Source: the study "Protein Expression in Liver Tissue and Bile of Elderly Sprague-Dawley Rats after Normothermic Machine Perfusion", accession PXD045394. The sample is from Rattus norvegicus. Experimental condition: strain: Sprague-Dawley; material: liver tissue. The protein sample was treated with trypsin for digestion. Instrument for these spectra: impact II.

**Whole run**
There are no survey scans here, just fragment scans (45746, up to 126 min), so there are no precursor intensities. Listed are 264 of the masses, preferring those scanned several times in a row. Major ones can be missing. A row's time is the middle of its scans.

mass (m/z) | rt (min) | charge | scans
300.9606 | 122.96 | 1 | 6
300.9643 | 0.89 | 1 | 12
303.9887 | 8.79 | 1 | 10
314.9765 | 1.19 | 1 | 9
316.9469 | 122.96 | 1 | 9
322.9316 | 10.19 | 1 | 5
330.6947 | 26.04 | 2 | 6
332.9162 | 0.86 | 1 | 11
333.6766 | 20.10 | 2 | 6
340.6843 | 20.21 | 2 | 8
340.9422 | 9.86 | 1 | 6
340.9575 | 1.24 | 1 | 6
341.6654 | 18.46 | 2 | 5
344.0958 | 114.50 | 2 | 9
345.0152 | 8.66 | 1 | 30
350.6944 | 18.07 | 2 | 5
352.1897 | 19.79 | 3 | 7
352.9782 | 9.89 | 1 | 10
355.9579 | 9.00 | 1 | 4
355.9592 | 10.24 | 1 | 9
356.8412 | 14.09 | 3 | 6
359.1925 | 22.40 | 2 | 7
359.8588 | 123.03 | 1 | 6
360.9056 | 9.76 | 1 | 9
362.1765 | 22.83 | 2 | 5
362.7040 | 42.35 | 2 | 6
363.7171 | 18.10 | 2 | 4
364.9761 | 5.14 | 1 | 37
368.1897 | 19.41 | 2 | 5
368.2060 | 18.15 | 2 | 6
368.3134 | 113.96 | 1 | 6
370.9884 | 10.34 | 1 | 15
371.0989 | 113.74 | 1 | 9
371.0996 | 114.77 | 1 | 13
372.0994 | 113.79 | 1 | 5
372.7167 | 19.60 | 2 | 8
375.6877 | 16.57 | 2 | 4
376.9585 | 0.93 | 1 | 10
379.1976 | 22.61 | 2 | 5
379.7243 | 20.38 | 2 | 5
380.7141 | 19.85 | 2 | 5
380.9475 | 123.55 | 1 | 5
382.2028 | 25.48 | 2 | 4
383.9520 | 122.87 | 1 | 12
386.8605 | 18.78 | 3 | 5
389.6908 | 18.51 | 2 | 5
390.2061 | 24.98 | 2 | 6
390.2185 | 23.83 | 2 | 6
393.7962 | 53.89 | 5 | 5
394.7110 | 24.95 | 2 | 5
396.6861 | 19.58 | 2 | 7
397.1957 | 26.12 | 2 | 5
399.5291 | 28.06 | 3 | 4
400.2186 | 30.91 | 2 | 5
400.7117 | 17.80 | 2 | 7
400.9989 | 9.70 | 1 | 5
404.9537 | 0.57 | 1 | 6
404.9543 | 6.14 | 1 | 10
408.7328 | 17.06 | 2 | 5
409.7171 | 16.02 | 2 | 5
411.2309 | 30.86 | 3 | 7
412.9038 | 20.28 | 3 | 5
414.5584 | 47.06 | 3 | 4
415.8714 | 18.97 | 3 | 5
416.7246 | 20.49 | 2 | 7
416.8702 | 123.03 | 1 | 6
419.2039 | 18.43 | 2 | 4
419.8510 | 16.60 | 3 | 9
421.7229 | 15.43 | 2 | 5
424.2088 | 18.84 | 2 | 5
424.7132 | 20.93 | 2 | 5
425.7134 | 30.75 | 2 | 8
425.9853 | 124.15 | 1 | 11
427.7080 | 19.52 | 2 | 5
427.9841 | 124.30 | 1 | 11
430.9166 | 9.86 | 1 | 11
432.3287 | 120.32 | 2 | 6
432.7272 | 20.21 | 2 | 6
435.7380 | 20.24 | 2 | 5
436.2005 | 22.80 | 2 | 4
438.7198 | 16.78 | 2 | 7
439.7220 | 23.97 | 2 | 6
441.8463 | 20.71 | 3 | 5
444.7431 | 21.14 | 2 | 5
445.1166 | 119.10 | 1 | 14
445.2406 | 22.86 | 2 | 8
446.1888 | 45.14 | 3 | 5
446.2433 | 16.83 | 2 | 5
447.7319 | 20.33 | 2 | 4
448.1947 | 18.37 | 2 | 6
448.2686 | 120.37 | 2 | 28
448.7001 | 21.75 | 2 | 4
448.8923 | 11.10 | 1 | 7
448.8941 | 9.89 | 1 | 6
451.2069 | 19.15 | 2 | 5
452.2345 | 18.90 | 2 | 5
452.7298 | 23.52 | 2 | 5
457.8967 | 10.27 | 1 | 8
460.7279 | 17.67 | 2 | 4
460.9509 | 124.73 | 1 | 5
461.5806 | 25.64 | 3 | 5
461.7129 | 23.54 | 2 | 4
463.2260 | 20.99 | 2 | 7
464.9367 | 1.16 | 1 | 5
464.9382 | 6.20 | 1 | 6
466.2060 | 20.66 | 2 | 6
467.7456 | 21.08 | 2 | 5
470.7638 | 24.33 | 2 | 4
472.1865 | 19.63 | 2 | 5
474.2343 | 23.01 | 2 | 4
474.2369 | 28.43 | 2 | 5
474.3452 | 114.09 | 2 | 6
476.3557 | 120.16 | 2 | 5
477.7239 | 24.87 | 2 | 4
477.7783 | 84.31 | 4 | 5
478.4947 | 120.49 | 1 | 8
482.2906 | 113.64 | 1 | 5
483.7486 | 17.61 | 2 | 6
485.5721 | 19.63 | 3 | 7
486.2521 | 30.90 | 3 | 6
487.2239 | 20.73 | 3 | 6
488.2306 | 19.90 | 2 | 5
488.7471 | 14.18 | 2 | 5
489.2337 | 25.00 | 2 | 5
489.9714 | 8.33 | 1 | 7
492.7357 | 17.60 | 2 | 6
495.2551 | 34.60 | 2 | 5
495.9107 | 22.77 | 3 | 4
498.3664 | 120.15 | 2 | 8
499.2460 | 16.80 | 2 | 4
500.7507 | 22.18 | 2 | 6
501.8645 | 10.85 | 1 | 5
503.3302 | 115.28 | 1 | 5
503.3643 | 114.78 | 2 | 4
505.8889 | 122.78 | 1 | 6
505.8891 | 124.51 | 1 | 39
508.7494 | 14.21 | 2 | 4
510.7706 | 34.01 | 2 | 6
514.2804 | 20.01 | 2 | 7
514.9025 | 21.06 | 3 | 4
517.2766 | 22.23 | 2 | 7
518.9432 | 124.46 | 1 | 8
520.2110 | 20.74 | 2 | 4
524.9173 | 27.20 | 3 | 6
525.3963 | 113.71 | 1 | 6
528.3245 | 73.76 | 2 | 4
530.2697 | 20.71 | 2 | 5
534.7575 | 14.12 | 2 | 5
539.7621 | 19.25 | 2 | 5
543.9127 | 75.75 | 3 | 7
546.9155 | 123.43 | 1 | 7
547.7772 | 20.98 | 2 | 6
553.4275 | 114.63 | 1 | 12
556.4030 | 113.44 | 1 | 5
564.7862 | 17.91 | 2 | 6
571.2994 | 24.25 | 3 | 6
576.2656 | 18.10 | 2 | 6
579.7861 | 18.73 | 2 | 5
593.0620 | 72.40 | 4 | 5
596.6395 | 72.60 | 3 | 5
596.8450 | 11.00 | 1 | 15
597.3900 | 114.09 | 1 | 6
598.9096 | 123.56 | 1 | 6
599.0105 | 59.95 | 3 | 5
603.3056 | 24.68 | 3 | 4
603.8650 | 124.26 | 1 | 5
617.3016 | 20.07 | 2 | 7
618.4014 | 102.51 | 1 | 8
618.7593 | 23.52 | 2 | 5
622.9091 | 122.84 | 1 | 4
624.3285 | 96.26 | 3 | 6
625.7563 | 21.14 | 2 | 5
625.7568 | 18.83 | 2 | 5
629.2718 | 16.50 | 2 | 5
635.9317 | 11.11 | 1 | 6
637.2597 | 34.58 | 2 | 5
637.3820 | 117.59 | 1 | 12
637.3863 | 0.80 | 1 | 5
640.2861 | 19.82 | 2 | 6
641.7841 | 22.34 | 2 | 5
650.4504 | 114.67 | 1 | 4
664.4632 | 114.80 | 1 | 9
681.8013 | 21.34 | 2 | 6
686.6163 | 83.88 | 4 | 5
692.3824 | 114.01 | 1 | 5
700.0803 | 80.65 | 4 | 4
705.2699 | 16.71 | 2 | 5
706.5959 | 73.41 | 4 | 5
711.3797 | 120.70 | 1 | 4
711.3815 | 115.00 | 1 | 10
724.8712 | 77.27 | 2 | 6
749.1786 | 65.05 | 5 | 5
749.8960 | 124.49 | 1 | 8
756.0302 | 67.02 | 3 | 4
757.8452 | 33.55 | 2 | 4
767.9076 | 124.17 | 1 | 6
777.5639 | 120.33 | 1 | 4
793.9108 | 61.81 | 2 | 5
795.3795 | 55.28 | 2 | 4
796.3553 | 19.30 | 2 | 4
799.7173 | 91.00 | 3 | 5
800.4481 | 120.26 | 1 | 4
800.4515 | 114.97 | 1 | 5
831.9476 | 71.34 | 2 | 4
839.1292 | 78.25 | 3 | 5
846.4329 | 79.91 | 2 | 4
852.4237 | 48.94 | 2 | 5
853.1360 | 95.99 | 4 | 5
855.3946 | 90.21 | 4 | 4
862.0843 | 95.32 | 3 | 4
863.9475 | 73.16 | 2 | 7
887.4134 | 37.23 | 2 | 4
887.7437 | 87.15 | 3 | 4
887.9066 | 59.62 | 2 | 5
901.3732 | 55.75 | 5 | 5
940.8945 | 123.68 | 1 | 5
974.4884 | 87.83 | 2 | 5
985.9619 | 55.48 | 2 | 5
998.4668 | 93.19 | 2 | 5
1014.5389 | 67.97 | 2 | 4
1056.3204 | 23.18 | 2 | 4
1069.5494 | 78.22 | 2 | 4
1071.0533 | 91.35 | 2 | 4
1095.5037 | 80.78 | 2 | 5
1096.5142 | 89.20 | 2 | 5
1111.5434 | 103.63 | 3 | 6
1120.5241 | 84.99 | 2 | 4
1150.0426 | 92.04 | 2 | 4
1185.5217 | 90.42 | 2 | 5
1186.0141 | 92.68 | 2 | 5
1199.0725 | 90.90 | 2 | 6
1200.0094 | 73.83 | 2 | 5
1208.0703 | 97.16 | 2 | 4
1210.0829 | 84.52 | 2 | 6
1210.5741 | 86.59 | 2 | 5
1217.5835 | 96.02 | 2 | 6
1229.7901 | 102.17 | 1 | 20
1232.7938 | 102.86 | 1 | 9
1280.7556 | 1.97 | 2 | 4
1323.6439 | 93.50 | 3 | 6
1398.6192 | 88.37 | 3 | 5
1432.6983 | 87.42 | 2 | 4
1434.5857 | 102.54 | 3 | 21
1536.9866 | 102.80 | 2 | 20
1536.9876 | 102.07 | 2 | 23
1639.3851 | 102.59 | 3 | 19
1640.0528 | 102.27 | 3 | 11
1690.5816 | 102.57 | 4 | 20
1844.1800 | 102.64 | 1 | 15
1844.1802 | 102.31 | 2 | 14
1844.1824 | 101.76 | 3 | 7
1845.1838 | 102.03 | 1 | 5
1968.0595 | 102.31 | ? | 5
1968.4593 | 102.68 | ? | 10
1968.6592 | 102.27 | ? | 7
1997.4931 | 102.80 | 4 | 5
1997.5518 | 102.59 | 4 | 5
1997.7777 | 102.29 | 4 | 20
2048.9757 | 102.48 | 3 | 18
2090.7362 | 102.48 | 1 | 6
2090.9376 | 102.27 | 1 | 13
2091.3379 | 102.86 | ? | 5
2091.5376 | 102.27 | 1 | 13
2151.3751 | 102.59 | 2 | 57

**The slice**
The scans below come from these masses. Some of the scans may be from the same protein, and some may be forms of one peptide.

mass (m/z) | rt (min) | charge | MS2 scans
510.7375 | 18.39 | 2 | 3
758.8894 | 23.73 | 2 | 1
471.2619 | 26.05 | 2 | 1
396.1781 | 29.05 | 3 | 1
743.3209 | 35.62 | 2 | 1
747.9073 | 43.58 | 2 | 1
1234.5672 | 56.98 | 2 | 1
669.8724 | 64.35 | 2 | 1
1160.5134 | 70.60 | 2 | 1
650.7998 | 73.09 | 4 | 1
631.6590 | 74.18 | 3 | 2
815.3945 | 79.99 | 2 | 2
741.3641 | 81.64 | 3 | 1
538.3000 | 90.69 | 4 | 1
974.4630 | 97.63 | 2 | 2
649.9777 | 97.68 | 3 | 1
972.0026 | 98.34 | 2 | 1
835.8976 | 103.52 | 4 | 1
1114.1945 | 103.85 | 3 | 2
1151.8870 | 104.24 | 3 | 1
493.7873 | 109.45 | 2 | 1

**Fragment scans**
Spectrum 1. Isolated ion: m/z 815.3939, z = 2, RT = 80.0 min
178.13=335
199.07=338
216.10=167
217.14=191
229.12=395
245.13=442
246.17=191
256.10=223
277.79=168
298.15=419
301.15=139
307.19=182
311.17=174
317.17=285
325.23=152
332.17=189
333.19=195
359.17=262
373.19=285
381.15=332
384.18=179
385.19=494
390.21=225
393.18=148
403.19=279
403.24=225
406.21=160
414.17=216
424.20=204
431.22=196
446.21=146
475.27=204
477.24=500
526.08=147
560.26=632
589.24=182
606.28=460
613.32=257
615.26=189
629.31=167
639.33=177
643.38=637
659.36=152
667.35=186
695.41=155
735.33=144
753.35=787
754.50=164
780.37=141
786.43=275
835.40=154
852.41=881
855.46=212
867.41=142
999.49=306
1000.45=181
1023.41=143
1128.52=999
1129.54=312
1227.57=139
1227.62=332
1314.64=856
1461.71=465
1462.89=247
Proposed sequence: APFSVEFVFESGSAR
Probability correct: 99%
Source protein: Mannosyl-oligosaccharide glucosidase (Mogs, O88941)
Explained peaks:
245.13,int PF
298.15,b3-H2O
333.19,y3
373.19,y4-NH3
385.19,b4-H2O
390.21,y4
403.19,b4
431.22,int PFSV
477.24,y5
589.24,y6-NH3
606.28,y6
735.33,y7-H2O
753.35,y7
835.40,y8-NH3
852.41,y8
999.49,y9
1128.52,y10
1227.62,y11
1314.64,y12
1461.71,y13

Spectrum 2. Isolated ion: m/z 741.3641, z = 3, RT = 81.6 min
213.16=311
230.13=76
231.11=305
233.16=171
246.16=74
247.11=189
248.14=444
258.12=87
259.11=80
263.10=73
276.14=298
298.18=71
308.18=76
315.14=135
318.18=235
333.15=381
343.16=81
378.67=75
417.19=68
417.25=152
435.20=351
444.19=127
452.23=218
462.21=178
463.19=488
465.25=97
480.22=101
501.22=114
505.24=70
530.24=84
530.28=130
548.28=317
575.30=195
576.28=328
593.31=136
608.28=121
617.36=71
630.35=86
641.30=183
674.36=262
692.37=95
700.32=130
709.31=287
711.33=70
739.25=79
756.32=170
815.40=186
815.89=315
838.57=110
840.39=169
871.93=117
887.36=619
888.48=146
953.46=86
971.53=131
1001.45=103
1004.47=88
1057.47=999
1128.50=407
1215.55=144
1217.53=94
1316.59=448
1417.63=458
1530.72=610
Proposed sequence: QFGFIVLTTSAGIMDHEEAR
Probability correct: 99%
Source protein: Small ribosomal subunit protein uS8 (Rps15a, P62246)
Explained peaks:
213.16,int IV
248.14,a2
259.11,b2-NH3
276.14,b2
315.14,b3-H2O
333.15,b3
378.67,y6(2+)
417.25,int GFIV
444.19,y7(2+)
452.23,a4
462.21,b4-H2O
463.19,b4-NH3
465.25,int FGFI
480.22,b4
575.30,b5-H2O
576.28,b5-NH3
593.31,b5
608.28,y11(2+)
641.30,y5
674.36,b6-H2O
692.37,b6
700.32,y13-H2O(2+)
709.31,y13(2+)
756.32,y6
815.40,y15(2+)
871.93,y16(2+)
887.36,y7
888.48,b8-H2O
1057.47,y9
1128.50,y10
1215.55,y11
1316.59,y12
1417.63,y13
1530.72,y14

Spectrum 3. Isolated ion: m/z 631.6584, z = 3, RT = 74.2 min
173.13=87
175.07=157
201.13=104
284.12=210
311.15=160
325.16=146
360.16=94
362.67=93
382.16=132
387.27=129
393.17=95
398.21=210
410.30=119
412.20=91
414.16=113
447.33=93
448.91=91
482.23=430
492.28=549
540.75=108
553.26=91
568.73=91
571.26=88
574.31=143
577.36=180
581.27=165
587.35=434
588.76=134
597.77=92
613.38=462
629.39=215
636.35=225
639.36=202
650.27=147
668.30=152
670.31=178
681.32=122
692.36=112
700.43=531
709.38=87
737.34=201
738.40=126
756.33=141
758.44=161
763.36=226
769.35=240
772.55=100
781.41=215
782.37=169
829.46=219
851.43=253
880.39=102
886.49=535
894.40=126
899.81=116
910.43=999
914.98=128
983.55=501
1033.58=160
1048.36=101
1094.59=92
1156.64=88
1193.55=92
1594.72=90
Proposed sequence: GSDHLASLEPGELAELVR
Probability correct: 90%
Source protein: N-acetylneuraminate-9-phosphate synthase (Nans, A0A8I6GKW3)
Explained peaks:
284.12,int EPG
387.27,y3
492.28,y9(2+)
581.27,b6
587.35,y5
668.30,b7
700.43,y6
829.46,y7
886.49,y8
910.43,b9
983.55,y9
1094.59,y10-H2O
1193.55,b12

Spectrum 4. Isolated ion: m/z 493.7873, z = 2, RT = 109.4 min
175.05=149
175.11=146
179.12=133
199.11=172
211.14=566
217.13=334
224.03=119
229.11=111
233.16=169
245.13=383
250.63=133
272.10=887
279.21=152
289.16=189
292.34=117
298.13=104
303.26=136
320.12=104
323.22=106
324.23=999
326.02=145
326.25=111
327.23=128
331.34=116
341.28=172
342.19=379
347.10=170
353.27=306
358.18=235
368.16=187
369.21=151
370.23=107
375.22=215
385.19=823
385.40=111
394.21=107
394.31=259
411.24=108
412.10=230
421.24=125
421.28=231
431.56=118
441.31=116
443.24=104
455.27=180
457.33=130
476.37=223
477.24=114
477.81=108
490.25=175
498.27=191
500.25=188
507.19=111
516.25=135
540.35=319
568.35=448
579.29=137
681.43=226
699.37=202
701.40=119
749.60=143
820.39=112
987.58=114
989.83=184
Proposed sequence: (carb)-MPIIPFLL
Probability correct: 85%
Source protein: Very-long-chain enoyl-CoA reductase (Tecr, Q64232)
Explained peaks:
175.05,b1
272.10,b2
385.19,b3
498.27,b4

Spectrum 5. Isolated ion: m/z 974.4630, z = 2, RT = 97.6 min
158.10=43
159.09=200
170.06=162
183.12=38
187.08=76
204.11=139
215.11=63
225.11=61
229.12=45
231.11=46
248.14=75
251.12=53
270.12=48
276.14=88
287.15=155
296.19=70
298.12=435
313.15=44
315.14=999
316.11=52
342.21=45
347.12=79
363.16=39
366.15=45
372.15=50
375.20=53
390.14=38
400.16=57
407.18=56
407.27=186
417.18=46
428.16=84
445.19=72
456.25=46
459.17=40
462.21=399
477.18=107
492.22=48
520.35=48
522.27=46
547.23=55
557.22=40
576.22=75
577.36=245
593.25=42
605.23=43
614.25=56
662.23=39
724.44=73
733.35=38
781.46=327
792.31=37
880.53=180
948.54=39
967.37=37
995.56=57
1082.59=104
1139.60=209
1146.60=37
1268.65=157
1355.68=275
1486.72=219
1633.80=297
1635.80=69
Proposed sequence: WQFMSEGSDVGFGIFLK
Probability correct: 99%
Source protein: SEC14-like protein 2 (Sec14l2, Q99MS0)
Explained peaks:
159.09,imm. W
248.14,int QF-CO
276.14,int QF
287.15,a2
298.12,b2-NH3
315.14,b2
375.20,int GFGI
407.18,int QFM
407.27,y3
445.19,b3-NH3
462.21,b3
520.35,y4
576.22,b4-NH3
577.36,y5
593.25,b4
724.44,y6
781.46,y7
792.31,b6-NH3
880.53,y8
995.56,y9
1082.59,y10
1139.60,y11
1268.65,y12
1355.68,y13
1486.72,y14
1633.80,y15

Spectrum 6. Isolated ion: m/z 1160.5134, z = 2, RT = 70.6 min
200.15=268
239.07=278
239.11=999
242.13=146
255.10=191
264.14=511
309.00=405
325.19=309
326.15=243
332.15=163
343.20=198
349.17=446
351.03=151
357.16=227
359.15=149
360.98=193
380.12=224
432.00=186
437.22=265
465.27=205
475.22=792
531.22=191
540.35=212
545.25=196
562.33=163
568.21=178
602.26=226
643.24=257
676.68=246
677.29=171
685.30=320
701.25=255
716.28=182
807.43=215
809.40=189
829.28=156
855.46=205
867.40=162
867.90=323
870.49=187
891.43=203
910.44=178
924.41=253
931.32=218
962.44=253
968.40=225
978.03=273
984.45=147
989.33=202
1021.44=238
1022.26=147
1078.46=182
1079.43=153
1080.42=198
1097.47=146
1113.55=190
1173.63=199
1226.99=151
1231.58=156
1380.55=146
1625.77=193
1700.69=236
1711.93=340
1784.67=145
Proposed sequence: QQYQATGFLWEQYSDQDGR
Probability correct: 60%
Source protein: Mannosyl-oligosaccharide glucosidase (Mogs, O88941), if the peptide is right
Explained peaks:
239.11,b2-H2O
475.22,y4
531.22,b4-NH3
602.26,b5-NH3
677.29,y6
924.41,b8
968.40,y8
1079.43,y9-H2O
1080.42,y9-NH3
1625.77,b13-H2O

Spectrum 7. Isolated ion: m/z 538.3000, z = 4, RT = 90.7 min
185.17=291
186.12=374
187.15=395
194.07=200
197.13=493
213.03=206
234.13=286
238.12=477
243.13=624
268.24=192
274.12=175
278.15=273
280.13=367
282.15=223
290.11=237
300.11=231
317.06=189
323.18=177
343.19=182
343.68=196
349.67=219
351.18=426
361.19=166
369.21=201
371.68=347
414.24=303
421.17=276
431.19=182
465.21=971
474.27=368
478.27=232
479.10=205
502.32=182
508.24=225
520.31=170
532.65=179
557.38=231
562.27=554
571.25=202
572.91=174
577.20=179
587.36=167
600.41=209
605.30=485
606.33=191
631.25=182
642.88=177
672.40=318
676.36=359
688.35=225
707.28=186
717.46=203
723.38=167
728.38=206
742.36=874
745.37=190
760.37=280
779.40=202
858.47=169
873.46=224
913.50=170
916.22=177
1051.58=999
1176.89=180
Proposed sequence: AAHANPPTLLLPVIHMLEGR
Probability correct: 99%
Source protein: Mannosyl-oligosaccharide glucosidase (Mogs, O88941)
Explained peaks:
351.18,b4
361.19,y3
371.68,y6(2+)
465.21,b5
474.27,y4
562.27,b6
605.30,y5
742.36,y6
760.37,b8
873.46,b9
1051.58,y9

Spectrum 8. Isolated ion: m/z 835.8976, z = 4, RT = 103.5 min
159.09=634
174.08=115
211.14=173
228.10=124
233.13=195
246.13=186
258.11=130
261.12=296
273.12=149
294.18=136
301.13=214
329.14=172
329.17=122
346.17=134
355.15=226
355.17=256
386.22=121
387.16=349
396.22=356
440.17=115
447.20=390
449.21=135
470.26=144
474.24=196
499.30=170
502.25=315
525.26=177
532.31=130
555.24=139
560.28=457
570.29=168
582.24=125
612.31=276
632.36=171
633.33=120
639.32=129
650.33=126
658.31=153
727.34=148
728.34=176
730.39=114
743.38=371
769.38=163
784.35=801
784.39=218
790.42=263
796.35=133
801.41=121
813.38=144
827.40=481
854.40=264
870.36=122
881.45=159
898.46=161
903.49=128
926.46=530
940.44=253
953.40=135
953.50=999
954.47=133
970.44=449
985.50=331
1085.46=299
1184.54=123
Proposed sequence: LGWGIENGVPYWLVANSWNVDWGDNGFFK
Probability correct: 90%
Source protein: Cathepsin B (Ctsb, P00787)
Explained peaks:
159.09,imm. W
273.12,int ANS
294.18,y2
301.13,int GWG
329.14,int NVD
355.17,y6-H2O(2+)
447.20,int PYW
612.31,y5
727.34,y6
730.39,int PYWLVA
784.35,y7
827.40,b8
870.36,y15-NH3(2+)
926.46,b9
953.40,y8-NH3
970.44,y8
1085.46,y9
1184.54,y10

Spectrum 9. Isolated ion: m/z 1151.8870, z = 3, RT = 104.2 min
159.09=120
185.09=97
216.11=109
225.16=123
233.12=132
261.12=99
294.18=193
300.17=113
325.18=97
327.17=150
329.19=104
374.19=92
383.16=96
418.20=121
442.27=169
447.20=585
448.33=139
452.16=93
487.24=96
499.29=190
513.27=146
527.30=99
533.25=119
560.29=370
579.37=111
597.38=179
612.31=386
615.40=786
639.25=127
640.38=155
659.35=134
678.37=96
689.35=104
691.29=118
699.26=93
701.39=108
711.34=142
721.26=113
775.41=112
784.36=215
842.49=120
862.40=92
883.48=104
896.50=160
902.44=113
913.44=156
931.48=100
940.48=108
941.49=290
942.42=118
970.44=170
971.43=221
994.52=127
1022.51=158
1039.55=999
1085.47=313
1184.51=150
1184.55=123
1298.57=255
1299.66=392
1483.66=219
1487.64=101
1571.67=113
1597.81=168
Against scan 8, this peptide measures about 113.08 Da heavier. Shared peaks include scan 8's y2, y5, y7, y8, y9 and y10. Shifted by that mass: that scan's b8 to 940.48 (b9 here), b9 to 1039.55 (b10 here).
Proposed sequence: ILGWGIENGVPYWLVANSWNVDWGDNGFFK
Probability correct: 90%
Source protein: Cathepsin B (Ctsb, P00787)
Explained peaks:
159.09,imm. W
294.18,y2
447.20,int PYW
527.30,b5
560.29,int PYWL
612.31,y5
640.38,b6
659.35,int PYWLV
784.36,y7
883.48,b8
940.48,b9
970.44,y8
1022.51,b10-NH3
1039.55,b10
1085.47,y9
1184.55,y10
1298.57,y11
1299.66,b12
1571.67,y13

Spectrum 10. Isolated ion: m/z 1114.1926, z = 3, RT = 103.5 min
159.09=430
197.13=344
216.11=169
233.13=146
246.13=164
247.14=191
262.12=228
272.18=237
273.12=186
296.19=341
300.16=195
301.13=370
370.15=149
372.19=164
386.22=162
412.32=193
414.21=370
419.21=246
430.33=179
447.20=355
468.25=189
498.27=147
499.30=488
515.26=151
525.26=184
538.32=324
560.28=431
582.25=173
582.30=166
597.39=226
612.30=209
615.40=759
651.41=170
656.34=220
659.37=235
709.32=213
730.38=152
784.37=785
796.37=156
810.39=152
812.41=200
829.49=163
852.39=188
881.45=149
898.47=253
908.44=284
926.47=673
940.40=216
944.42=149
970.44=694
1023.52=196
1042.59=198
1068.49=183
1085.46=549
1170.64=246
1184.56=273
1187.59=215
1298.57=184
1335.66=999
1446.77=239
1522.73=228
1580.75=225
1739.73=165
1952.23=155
The same neutral mass as scan 8, at another charge and at about the same time. Shared peaks include scan 8's b9, y5, y7, y8 and y9.
Proposed sequence: LGWGIENGVPYWLVANSWNVDWGDNGFFK
Probability correct: 90%
Source protein: Cathepsin B (Ctsb, P00787)
Explained peaks:
159.09,imm. W
273.12,int ANS
372.19,int VANS
386.22,a4
414.21,b4
498.27,y4
560.28,int PYWL
612.30,y5
656.34,b6
709.32,y6-H2O
784.37,y7
810.39,b8-NH3
898.47,a9
908.44,b9-H2O
926.47,b9
970.44,y8
1023.52,b10
1085.46,y9
1298.57,y11
1739.73,y15-NH3

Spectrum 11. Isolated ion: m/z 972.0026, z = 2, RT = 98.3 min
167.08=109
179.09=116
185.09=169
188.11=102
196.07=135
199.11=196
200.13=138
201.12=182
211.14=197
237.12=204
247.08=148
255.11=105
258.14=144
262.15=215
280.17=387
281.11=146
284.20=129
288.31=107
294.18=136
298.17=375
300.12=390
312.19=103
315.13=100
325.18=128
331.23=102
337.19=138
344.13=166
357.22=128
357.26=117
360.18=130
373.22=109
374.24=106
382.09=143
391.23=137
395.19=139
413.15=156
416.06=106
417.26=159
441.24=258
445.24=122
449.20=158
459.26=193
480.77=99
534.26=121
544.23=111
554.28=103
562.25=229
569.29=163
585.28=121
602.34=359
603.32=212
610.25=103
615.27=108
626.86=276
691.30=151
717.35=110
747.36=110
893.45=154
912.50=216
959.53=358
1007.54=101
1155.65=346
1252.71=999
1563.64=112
Proposed sequence: MDPSLFPPVPLFSGVPSR
Probability correct: 90%
Source protein: Mannosyl-oligosaccharide glucosidase (Mogs, O88941)
Explained peaks:
247.08,b2
262.15,y2
294.18,int PPV
300.12,int DPS
344.13,b3
413.15,b4-H2O
602.34,y6
626.86,y12(2+)
691.30,b6
959.53,y9
1155.65,y11
1252.71,y12

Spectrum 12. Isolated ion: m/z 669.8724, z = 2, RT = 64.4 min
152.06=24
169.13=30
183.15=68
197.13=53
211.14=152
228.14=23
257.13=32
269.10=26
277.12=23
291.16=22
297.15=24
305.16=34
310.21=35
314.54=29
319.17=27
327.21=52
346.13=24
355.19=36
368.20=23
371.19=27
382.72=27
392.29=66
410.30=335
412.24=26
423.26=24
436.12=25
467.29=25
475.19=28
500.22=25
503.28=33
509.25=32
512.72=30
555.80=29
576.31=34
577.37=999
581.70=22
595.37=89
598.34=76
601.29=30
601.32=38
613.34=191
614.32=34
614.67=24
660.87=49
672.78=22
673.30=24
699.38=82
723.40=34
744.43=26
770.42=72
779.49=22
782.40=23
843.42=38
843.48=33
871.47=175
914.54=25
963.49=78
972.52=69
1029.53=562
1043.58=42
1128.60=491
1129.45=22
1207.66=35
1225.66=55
Proposed sequence: LPVGTTATLYFR
Probability correct: 99%
Source protein: Very-long-chain enoyl-CoA reductase (Tecr, Q64232)
Explained peaks:
183.15,a2
211.14,b2
305.16,y2-NH3
310.21,b3
555.80,y10-H2O(2+)
598.34,y4
613.34,y11(2+)
660.87,precursor-H2O(2+)
699.38,y5
723.40,b8-H2O
770.42,y6
871.47,y7
972.52,y8
1029.53,y9
1128.60,y10
1207.66,y11-H2O
1225.66,y11

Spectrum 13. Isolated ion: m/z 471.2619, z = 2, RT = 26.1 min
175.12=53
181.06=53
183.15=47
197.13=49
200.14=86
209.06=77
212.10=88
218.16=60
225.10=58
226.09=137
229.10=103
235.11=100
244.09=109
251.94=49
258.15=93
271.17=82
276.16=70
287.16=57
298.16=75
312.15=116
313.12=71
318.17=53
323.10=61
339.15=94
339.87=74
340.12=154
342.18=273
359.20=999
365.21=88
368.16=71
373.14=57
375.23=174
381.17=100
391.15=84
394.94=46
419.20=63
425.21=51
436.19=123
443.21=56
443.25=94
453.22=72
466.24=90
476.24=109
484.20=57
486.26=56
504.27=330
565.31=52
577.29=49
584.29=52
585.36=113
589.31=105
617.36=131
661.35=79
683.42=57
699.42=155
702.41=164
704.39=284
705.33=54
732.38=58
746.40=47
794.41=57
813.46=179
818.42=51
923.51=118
Proposed sequence: QNNLLPSR
Probability correct: 99%
Source protein: Small ribosomal subunit protein uS8 (Rps15a, P62246)
Explained peaks:
175.12,y1
225.10,b2-H2O
226.09,b2-NH3
339.15,b3-H2O
340.12,b3-NH3
342.18,y3-NH3
359.20,y3
453.22,b4-NH3
565.31,b5-H2O
585.36,y5
699.42,y6
813.46,y7

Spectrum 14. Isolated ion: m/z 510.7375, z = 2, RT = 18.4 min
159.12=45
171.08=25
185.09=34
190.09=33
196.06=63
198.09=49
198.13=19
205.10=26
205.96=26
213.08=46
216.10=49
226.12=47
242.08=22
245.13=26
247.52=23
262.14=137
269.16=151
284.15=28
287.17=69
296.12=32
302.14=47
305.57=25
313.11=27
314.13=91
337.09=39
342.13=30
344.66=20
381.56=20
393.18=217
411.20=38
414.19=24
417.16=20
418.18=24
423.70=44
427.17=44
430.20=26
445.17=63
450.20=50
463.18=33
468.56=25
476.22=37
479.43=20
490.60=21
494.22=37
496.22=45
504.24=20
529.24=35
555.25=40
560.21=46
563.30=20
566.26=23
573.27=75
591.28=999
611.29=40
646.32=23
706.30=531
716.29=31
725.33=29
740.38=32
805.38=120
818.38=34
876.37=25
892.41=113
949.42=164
Proposed sequence: no reliable match

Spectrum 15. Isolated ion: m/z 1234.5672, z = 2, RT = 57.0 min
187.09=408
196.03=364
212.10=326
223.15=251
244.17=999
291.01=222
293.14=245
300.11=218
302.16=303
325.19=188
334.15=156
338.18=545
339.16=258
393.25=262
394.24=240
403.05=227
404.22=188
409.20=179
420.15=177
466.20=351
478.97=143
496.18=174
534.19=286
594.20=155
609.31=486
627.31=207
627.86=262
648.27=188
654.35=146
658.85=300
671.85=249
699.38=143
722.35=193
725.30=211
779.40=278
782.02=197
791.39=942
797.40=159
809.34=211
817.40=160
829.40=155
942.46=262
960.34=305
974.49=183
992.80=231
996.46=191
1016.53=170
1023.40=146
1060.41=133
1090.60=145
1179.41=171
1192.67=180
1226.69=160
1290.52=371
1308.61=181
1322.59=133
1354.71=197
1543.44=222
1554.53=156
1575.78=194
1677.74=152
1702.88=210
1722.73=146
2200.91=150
Proposed sequence: HISPDQLPVEYGGTMTDPDGNPK
Probability correct: 60%
Source protein: SEC14-like protein 2 (Sec14l2, Q99MS0), if the peptide is right
Explained peaks:
223.15,a2
244.17,y2
338.18,b3
609.31,y6-H2O
627.31,y6
725.30,y7-NH3
791.39,b7
1677.74,y16

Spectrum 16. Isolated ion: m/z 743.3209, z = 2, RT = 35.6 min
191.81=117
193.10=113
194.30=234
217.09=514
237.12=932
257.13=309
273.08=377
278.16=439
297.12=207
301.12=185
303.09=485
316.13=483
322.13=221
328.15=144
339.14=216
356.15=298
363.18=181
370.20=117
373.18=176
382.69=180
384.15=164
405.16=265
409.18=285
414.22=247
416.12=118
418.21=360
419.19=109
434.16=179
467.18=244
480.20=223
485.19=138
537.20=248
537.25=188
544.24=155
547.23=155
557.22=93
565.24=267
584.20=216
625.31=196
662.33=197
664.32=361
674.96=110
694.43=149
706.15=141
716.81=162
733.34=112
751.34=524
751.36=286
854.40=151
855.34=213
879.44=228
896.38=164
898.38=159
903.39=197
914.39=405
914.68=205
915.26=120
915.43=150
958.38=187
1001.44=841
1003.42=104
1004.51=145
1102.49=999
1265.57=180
Proposed sequence: YGYTSYSVSDSEK
Probability correct: 99%
Source protein: Cathepsin B (Ctsb, P00787)
Explained peaks:
193.10,a2
356.15,a3
363.18,y3
384.15,b3
467.18,b4-H2O
485.19,b4
547.23,y5-H2O
565.24,y5
664.32,y6
733.34,y7-H2O
751.34,y7
896.38,y8-H2O
903.39,b8-H2O
914.39,y8
1001.44,y9
1102.49,y10
1265.57,y11

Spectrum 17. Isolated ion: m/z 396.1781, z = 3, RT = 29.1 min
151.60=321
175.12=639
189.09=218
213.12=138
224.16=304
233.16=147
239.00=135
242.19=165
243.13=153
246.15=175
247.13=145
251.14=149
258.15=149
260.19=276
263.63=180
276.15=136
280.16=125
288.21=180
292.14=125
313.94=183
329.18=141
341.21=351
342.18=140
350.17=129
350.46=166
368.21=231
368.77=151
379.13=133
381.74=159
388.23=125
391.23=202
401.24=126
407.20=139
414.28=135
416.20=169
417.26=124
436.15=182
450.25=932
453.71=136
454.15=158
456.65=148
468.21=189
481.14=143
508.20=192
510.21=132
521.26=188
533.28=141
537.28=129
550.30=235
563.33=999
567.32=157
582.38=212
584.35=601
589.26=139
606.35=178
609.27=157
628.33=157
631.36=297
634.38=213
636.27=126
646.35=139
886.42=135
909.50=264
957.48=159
Proposed sequence: unidentified

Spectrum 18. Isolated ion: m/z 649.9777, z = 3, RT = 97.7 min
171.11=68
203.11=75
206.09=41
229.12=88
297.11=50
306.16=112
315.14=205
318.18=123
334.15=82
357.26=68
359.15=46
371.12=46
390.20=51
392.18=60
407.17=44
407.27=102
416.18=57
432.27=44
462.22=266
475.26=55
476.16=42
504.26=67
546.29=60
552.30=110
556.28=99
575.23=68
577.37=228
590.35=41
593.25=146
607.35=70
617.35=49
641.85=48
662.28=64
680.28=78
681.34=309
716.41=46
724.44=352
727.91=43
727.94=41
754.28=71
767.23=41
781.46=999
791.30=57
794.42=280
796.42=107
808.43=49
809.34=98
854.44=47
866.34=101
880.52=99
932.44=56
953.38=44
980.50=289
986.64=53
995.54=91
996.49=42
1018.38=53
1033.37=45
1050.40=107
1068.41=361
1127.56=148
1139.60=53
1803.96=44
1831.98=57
Same neutral mass as scan 5, in a different charge state and at about the same time. Recurring here: that scan's b3, b4, y3, y5, y6, y7, y8 and y11.
Proposed sequence: WQFMSEGSDVGFGIFLK
Probability correct: 99%
Source protein: SEC14-like protein 2 (Sec14l2, Q99MS0)
Explained peaks:
315.14,b2
407.17,int QFM
407.27,y3
462.22,b3
577.37,y5
593.25,b4
662.28,b5-H2O
680.28,b5
724.44,y6
781.46,y7
809.34,b6
866.34,b7
880.52,y8
953.38,b8
995.54,y9
1050.40,b9-H2O
1068.41,b9
1139.60,y11
Probably co-isolated: AVFWIEFVMR [z=2] - b2 171.11, y2 306.16, b3 318.18, b4 504.26, b5 617.35, y5 681.34, y6 794.42, y7 980.50, y8 1127.56

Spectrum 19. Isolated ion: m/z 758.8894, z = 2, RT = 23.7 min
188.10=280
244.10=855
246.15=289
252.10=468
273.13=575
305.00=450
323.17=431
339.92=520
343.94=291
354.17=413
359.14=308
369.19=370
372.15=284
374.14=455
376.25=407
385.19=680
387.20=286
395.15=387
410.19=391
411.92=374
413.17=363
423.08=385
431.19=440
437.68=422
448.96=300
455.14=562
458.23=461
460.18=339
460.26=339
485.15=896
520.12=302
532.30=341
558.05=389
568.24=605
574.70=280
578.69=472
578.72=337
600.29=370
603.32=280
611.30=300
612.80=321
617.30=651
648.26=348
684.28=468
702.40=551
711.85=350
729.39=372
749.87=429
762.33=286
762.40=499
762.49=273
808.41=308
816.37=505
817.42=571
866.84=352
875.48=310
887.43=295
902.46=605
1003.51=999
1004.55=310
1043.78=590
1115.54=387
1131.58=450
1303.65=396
Proposed sequence: AAATAQTEAVAAGGTAR
Probability correct: 90%
Source protein: 3'-5' exoribonuclease HELZ2 (Helz2, D4ADC2)
Explained peaks:
246.15,y2
387.20,y4-NH3
603.32,y7
702.40,y8
902.46,y10
1003.51,y11
1131.58,y12
1303.65,y14

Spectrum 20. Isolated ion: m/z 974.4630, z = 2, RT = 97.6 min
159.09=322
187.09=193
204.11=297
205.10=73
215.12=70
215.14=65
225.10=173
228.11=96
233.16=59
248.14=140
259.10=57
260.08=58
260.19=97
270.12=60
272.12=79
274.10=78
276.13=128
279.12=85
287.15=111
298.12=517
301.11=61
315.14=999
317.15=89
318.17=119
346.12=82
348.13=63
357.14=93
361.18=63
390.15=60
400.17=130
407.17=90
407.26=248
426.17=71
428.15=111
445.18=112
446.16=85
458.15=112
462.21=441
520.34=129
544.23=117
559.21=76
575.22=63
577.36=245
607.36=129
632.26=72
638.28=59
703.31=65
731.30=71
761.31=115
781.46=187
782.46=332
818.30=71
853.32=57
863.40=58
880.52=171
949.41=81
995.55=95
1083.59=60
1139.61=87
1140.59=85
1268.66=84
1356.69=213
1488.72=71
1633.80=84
Same precursor as scan 5 and at about the same time. The peaks in common include that scan's y4, y5, y7, y8, y9, y11, y12 and y15.
Proposed sequence: WQFMSEGSDVGFGIFLK
Probability correct: 99%
Source protein: SEC14-like protein 2 (Sec14l2, Q99MS0)
Explained peaks:
159.09,imm. W
205.10,int GF
248.14,int QF-CO
276.13,int QF
279.12,int FM
287.15,a2
298.12,b2-NH3
315.14,b2
361.18,int VGFG
407.17,int QFM
407.26,y3
445.18,b3-NH3
462.21,b3
520.34,y4
577.36,y5
781.46,y7
880.52,y8
995.55,y9
1139.61,y11
1268.66,y12
1633.80,y15

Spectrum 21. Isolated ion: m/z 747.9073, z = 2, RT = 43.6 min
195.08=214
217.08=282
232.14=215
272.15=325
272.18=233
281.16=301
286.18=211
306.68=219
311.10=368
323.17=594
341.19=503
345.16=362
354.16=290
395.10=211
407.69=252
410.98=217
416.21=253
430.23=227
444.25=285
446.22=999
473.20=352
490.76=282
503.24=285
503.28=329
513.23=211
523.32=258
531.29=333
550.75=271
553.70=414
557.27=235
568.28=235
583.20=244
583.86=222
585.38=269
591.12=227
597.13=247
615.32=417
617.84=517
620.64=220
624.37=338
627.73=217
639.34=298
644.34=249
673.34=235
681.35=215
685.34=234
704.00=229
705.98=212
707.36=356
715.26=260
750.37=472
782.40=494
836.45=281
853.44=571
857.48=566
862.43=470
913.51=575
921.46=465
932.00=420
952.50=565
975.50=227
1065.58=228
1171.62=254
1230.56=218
Proposed sequence: AVSTALVAPAPAPDSK
Probability correct: 90%
Source protein: 3'-5' exoribonuclease HELZ2 (Helz2, D4ADC2)
Explained peaks:
430.23,b5
446.22,y4
624.37,b7-H2O
782.40,y8
853.44,y9
952.50,y10
1065.58,y11

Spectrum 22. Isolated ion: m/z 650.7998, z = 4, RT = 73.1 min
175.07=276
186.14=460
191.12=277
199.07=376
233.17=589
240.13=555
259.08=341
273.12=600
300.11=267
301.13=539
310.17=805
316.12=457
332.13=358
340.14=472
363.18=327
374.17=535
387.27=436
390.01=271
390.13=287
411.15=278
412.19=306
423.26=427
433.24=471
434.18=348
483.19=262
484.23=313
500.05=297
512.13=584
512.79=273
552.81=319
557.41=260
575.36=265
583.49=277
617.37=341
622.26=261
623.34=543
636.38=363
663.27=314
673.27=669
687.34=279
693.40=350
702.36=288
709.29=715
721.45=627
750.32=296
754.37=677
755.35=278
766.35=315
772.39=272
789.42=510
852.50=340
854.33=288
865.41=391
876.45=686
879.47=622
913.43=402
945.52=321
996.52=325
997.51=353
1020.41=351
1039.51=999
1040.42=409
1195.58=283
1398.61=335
Proposed sequence: HYGYTSYSVSDSEKEIMAEIYK
Probability correct: 90%
Source protein: Cathepsin B (Ctsb, P00787)
Explained peaks:
301.13,b2
310.17,y2
340.14,b3-H2O
423.26,y3
622.26,b5
623.34,y5
709.29,b6
754.37,y6
854.33,b7-H2O
996.52,y8

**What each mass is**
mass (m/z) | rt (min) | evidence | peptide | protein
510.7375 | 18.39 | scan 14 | unassigned | -
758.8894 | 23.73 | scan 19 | AAATAQTEAVAAGGTAR | Helz2
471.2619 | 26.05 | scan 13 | QNNLLPSR | Rps15a
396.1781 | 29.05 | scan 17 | unassigned | -
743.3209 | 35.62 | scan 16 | YGYTSYSVSDSEK | Ctsb
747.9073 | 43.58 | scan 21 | AVSTALVAPAPAPDSK | Helz2
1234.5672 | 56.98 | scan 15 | HISPDQLPVEYGGTMTDPDGNPK (uncertain) | Sec14l2, if the peptide is right
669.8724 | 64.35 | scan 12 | LPVGTTATLYFR | Tecr
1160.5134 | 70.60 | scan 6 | QQYQATGFLWEQYSDQDGR (uncertain) | Mogs, if the peptide is right
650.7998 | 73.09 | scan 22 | HYGYTSYSVSDSEKEIMAEIYK | Ctsb
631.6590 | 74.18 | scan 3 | GSDHLASLEPGELAELVR | Nans
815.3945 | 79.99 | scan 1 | APFSVEFVFESGSAR | Mogs
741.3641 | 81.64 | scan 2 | QFGFIVLTTSAGIMDHEEAR | Rps15a
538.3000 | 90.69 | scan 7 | AAHANPPTLLLPVIHMLEGR | Mogs
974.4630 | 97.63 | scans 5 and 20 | WQFMSEGSDVGFGIFLK | Sec14l2
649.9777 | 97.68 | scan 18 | WQFMSEGSDVGFGIFLK | Sec14l2
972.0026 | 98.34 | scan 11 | MDPSLFPPVPLFSGVPSR | Mogs
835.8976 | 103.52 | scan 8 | LGWGIENGVPYWLVANSWNVDWGDNGFFK | Ctsb
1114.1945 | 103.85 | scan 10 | LGWGIENGVPYWLVANSWNVDWGDNGFFK | Ctsb
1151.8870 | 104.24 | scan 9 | ILGWGIENGVPYWLVANSWNVDWGDNGFFK | Ctsb
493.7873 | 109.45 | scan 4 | (carb)-MPIIPFLL | Tecr

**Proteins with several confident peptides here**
- Scans 1, 7 and 11: 3 peptides of Mannosyl-oligosaccharide glucosidase (Mogs, O88941). These scans cover residues 325-339, 421-438 and 504-523 of its 834 residues. Scan 6 may belong here too.
- Scans 2 and 13: 2 peptides of Small ribosomal subunit protein uS8 (Rps15a, P62246). These scans cover residues 90-117 of its 130 residues.
- Scans 4 and 12: 2 peptides of Very-long-chain enoyl-CoA reductase (Tecr, Q64232). These scans cover residues 68-79 and 301-308 of its 308 residues.
- Scans 8, 9, 10, 16 and 22: 4 peptides of Cathepsin B (Ctsb, P00787). These scans cover residues 224-245 and 282-311 of its 339 residues.
- Scans 19 and 21: 2 peptides of 3'-5' exoribonuclease HELZ2 (Helz2, D4ADC2). These scans cover residues 659-674 and 1247-1263 of its 2967 residues.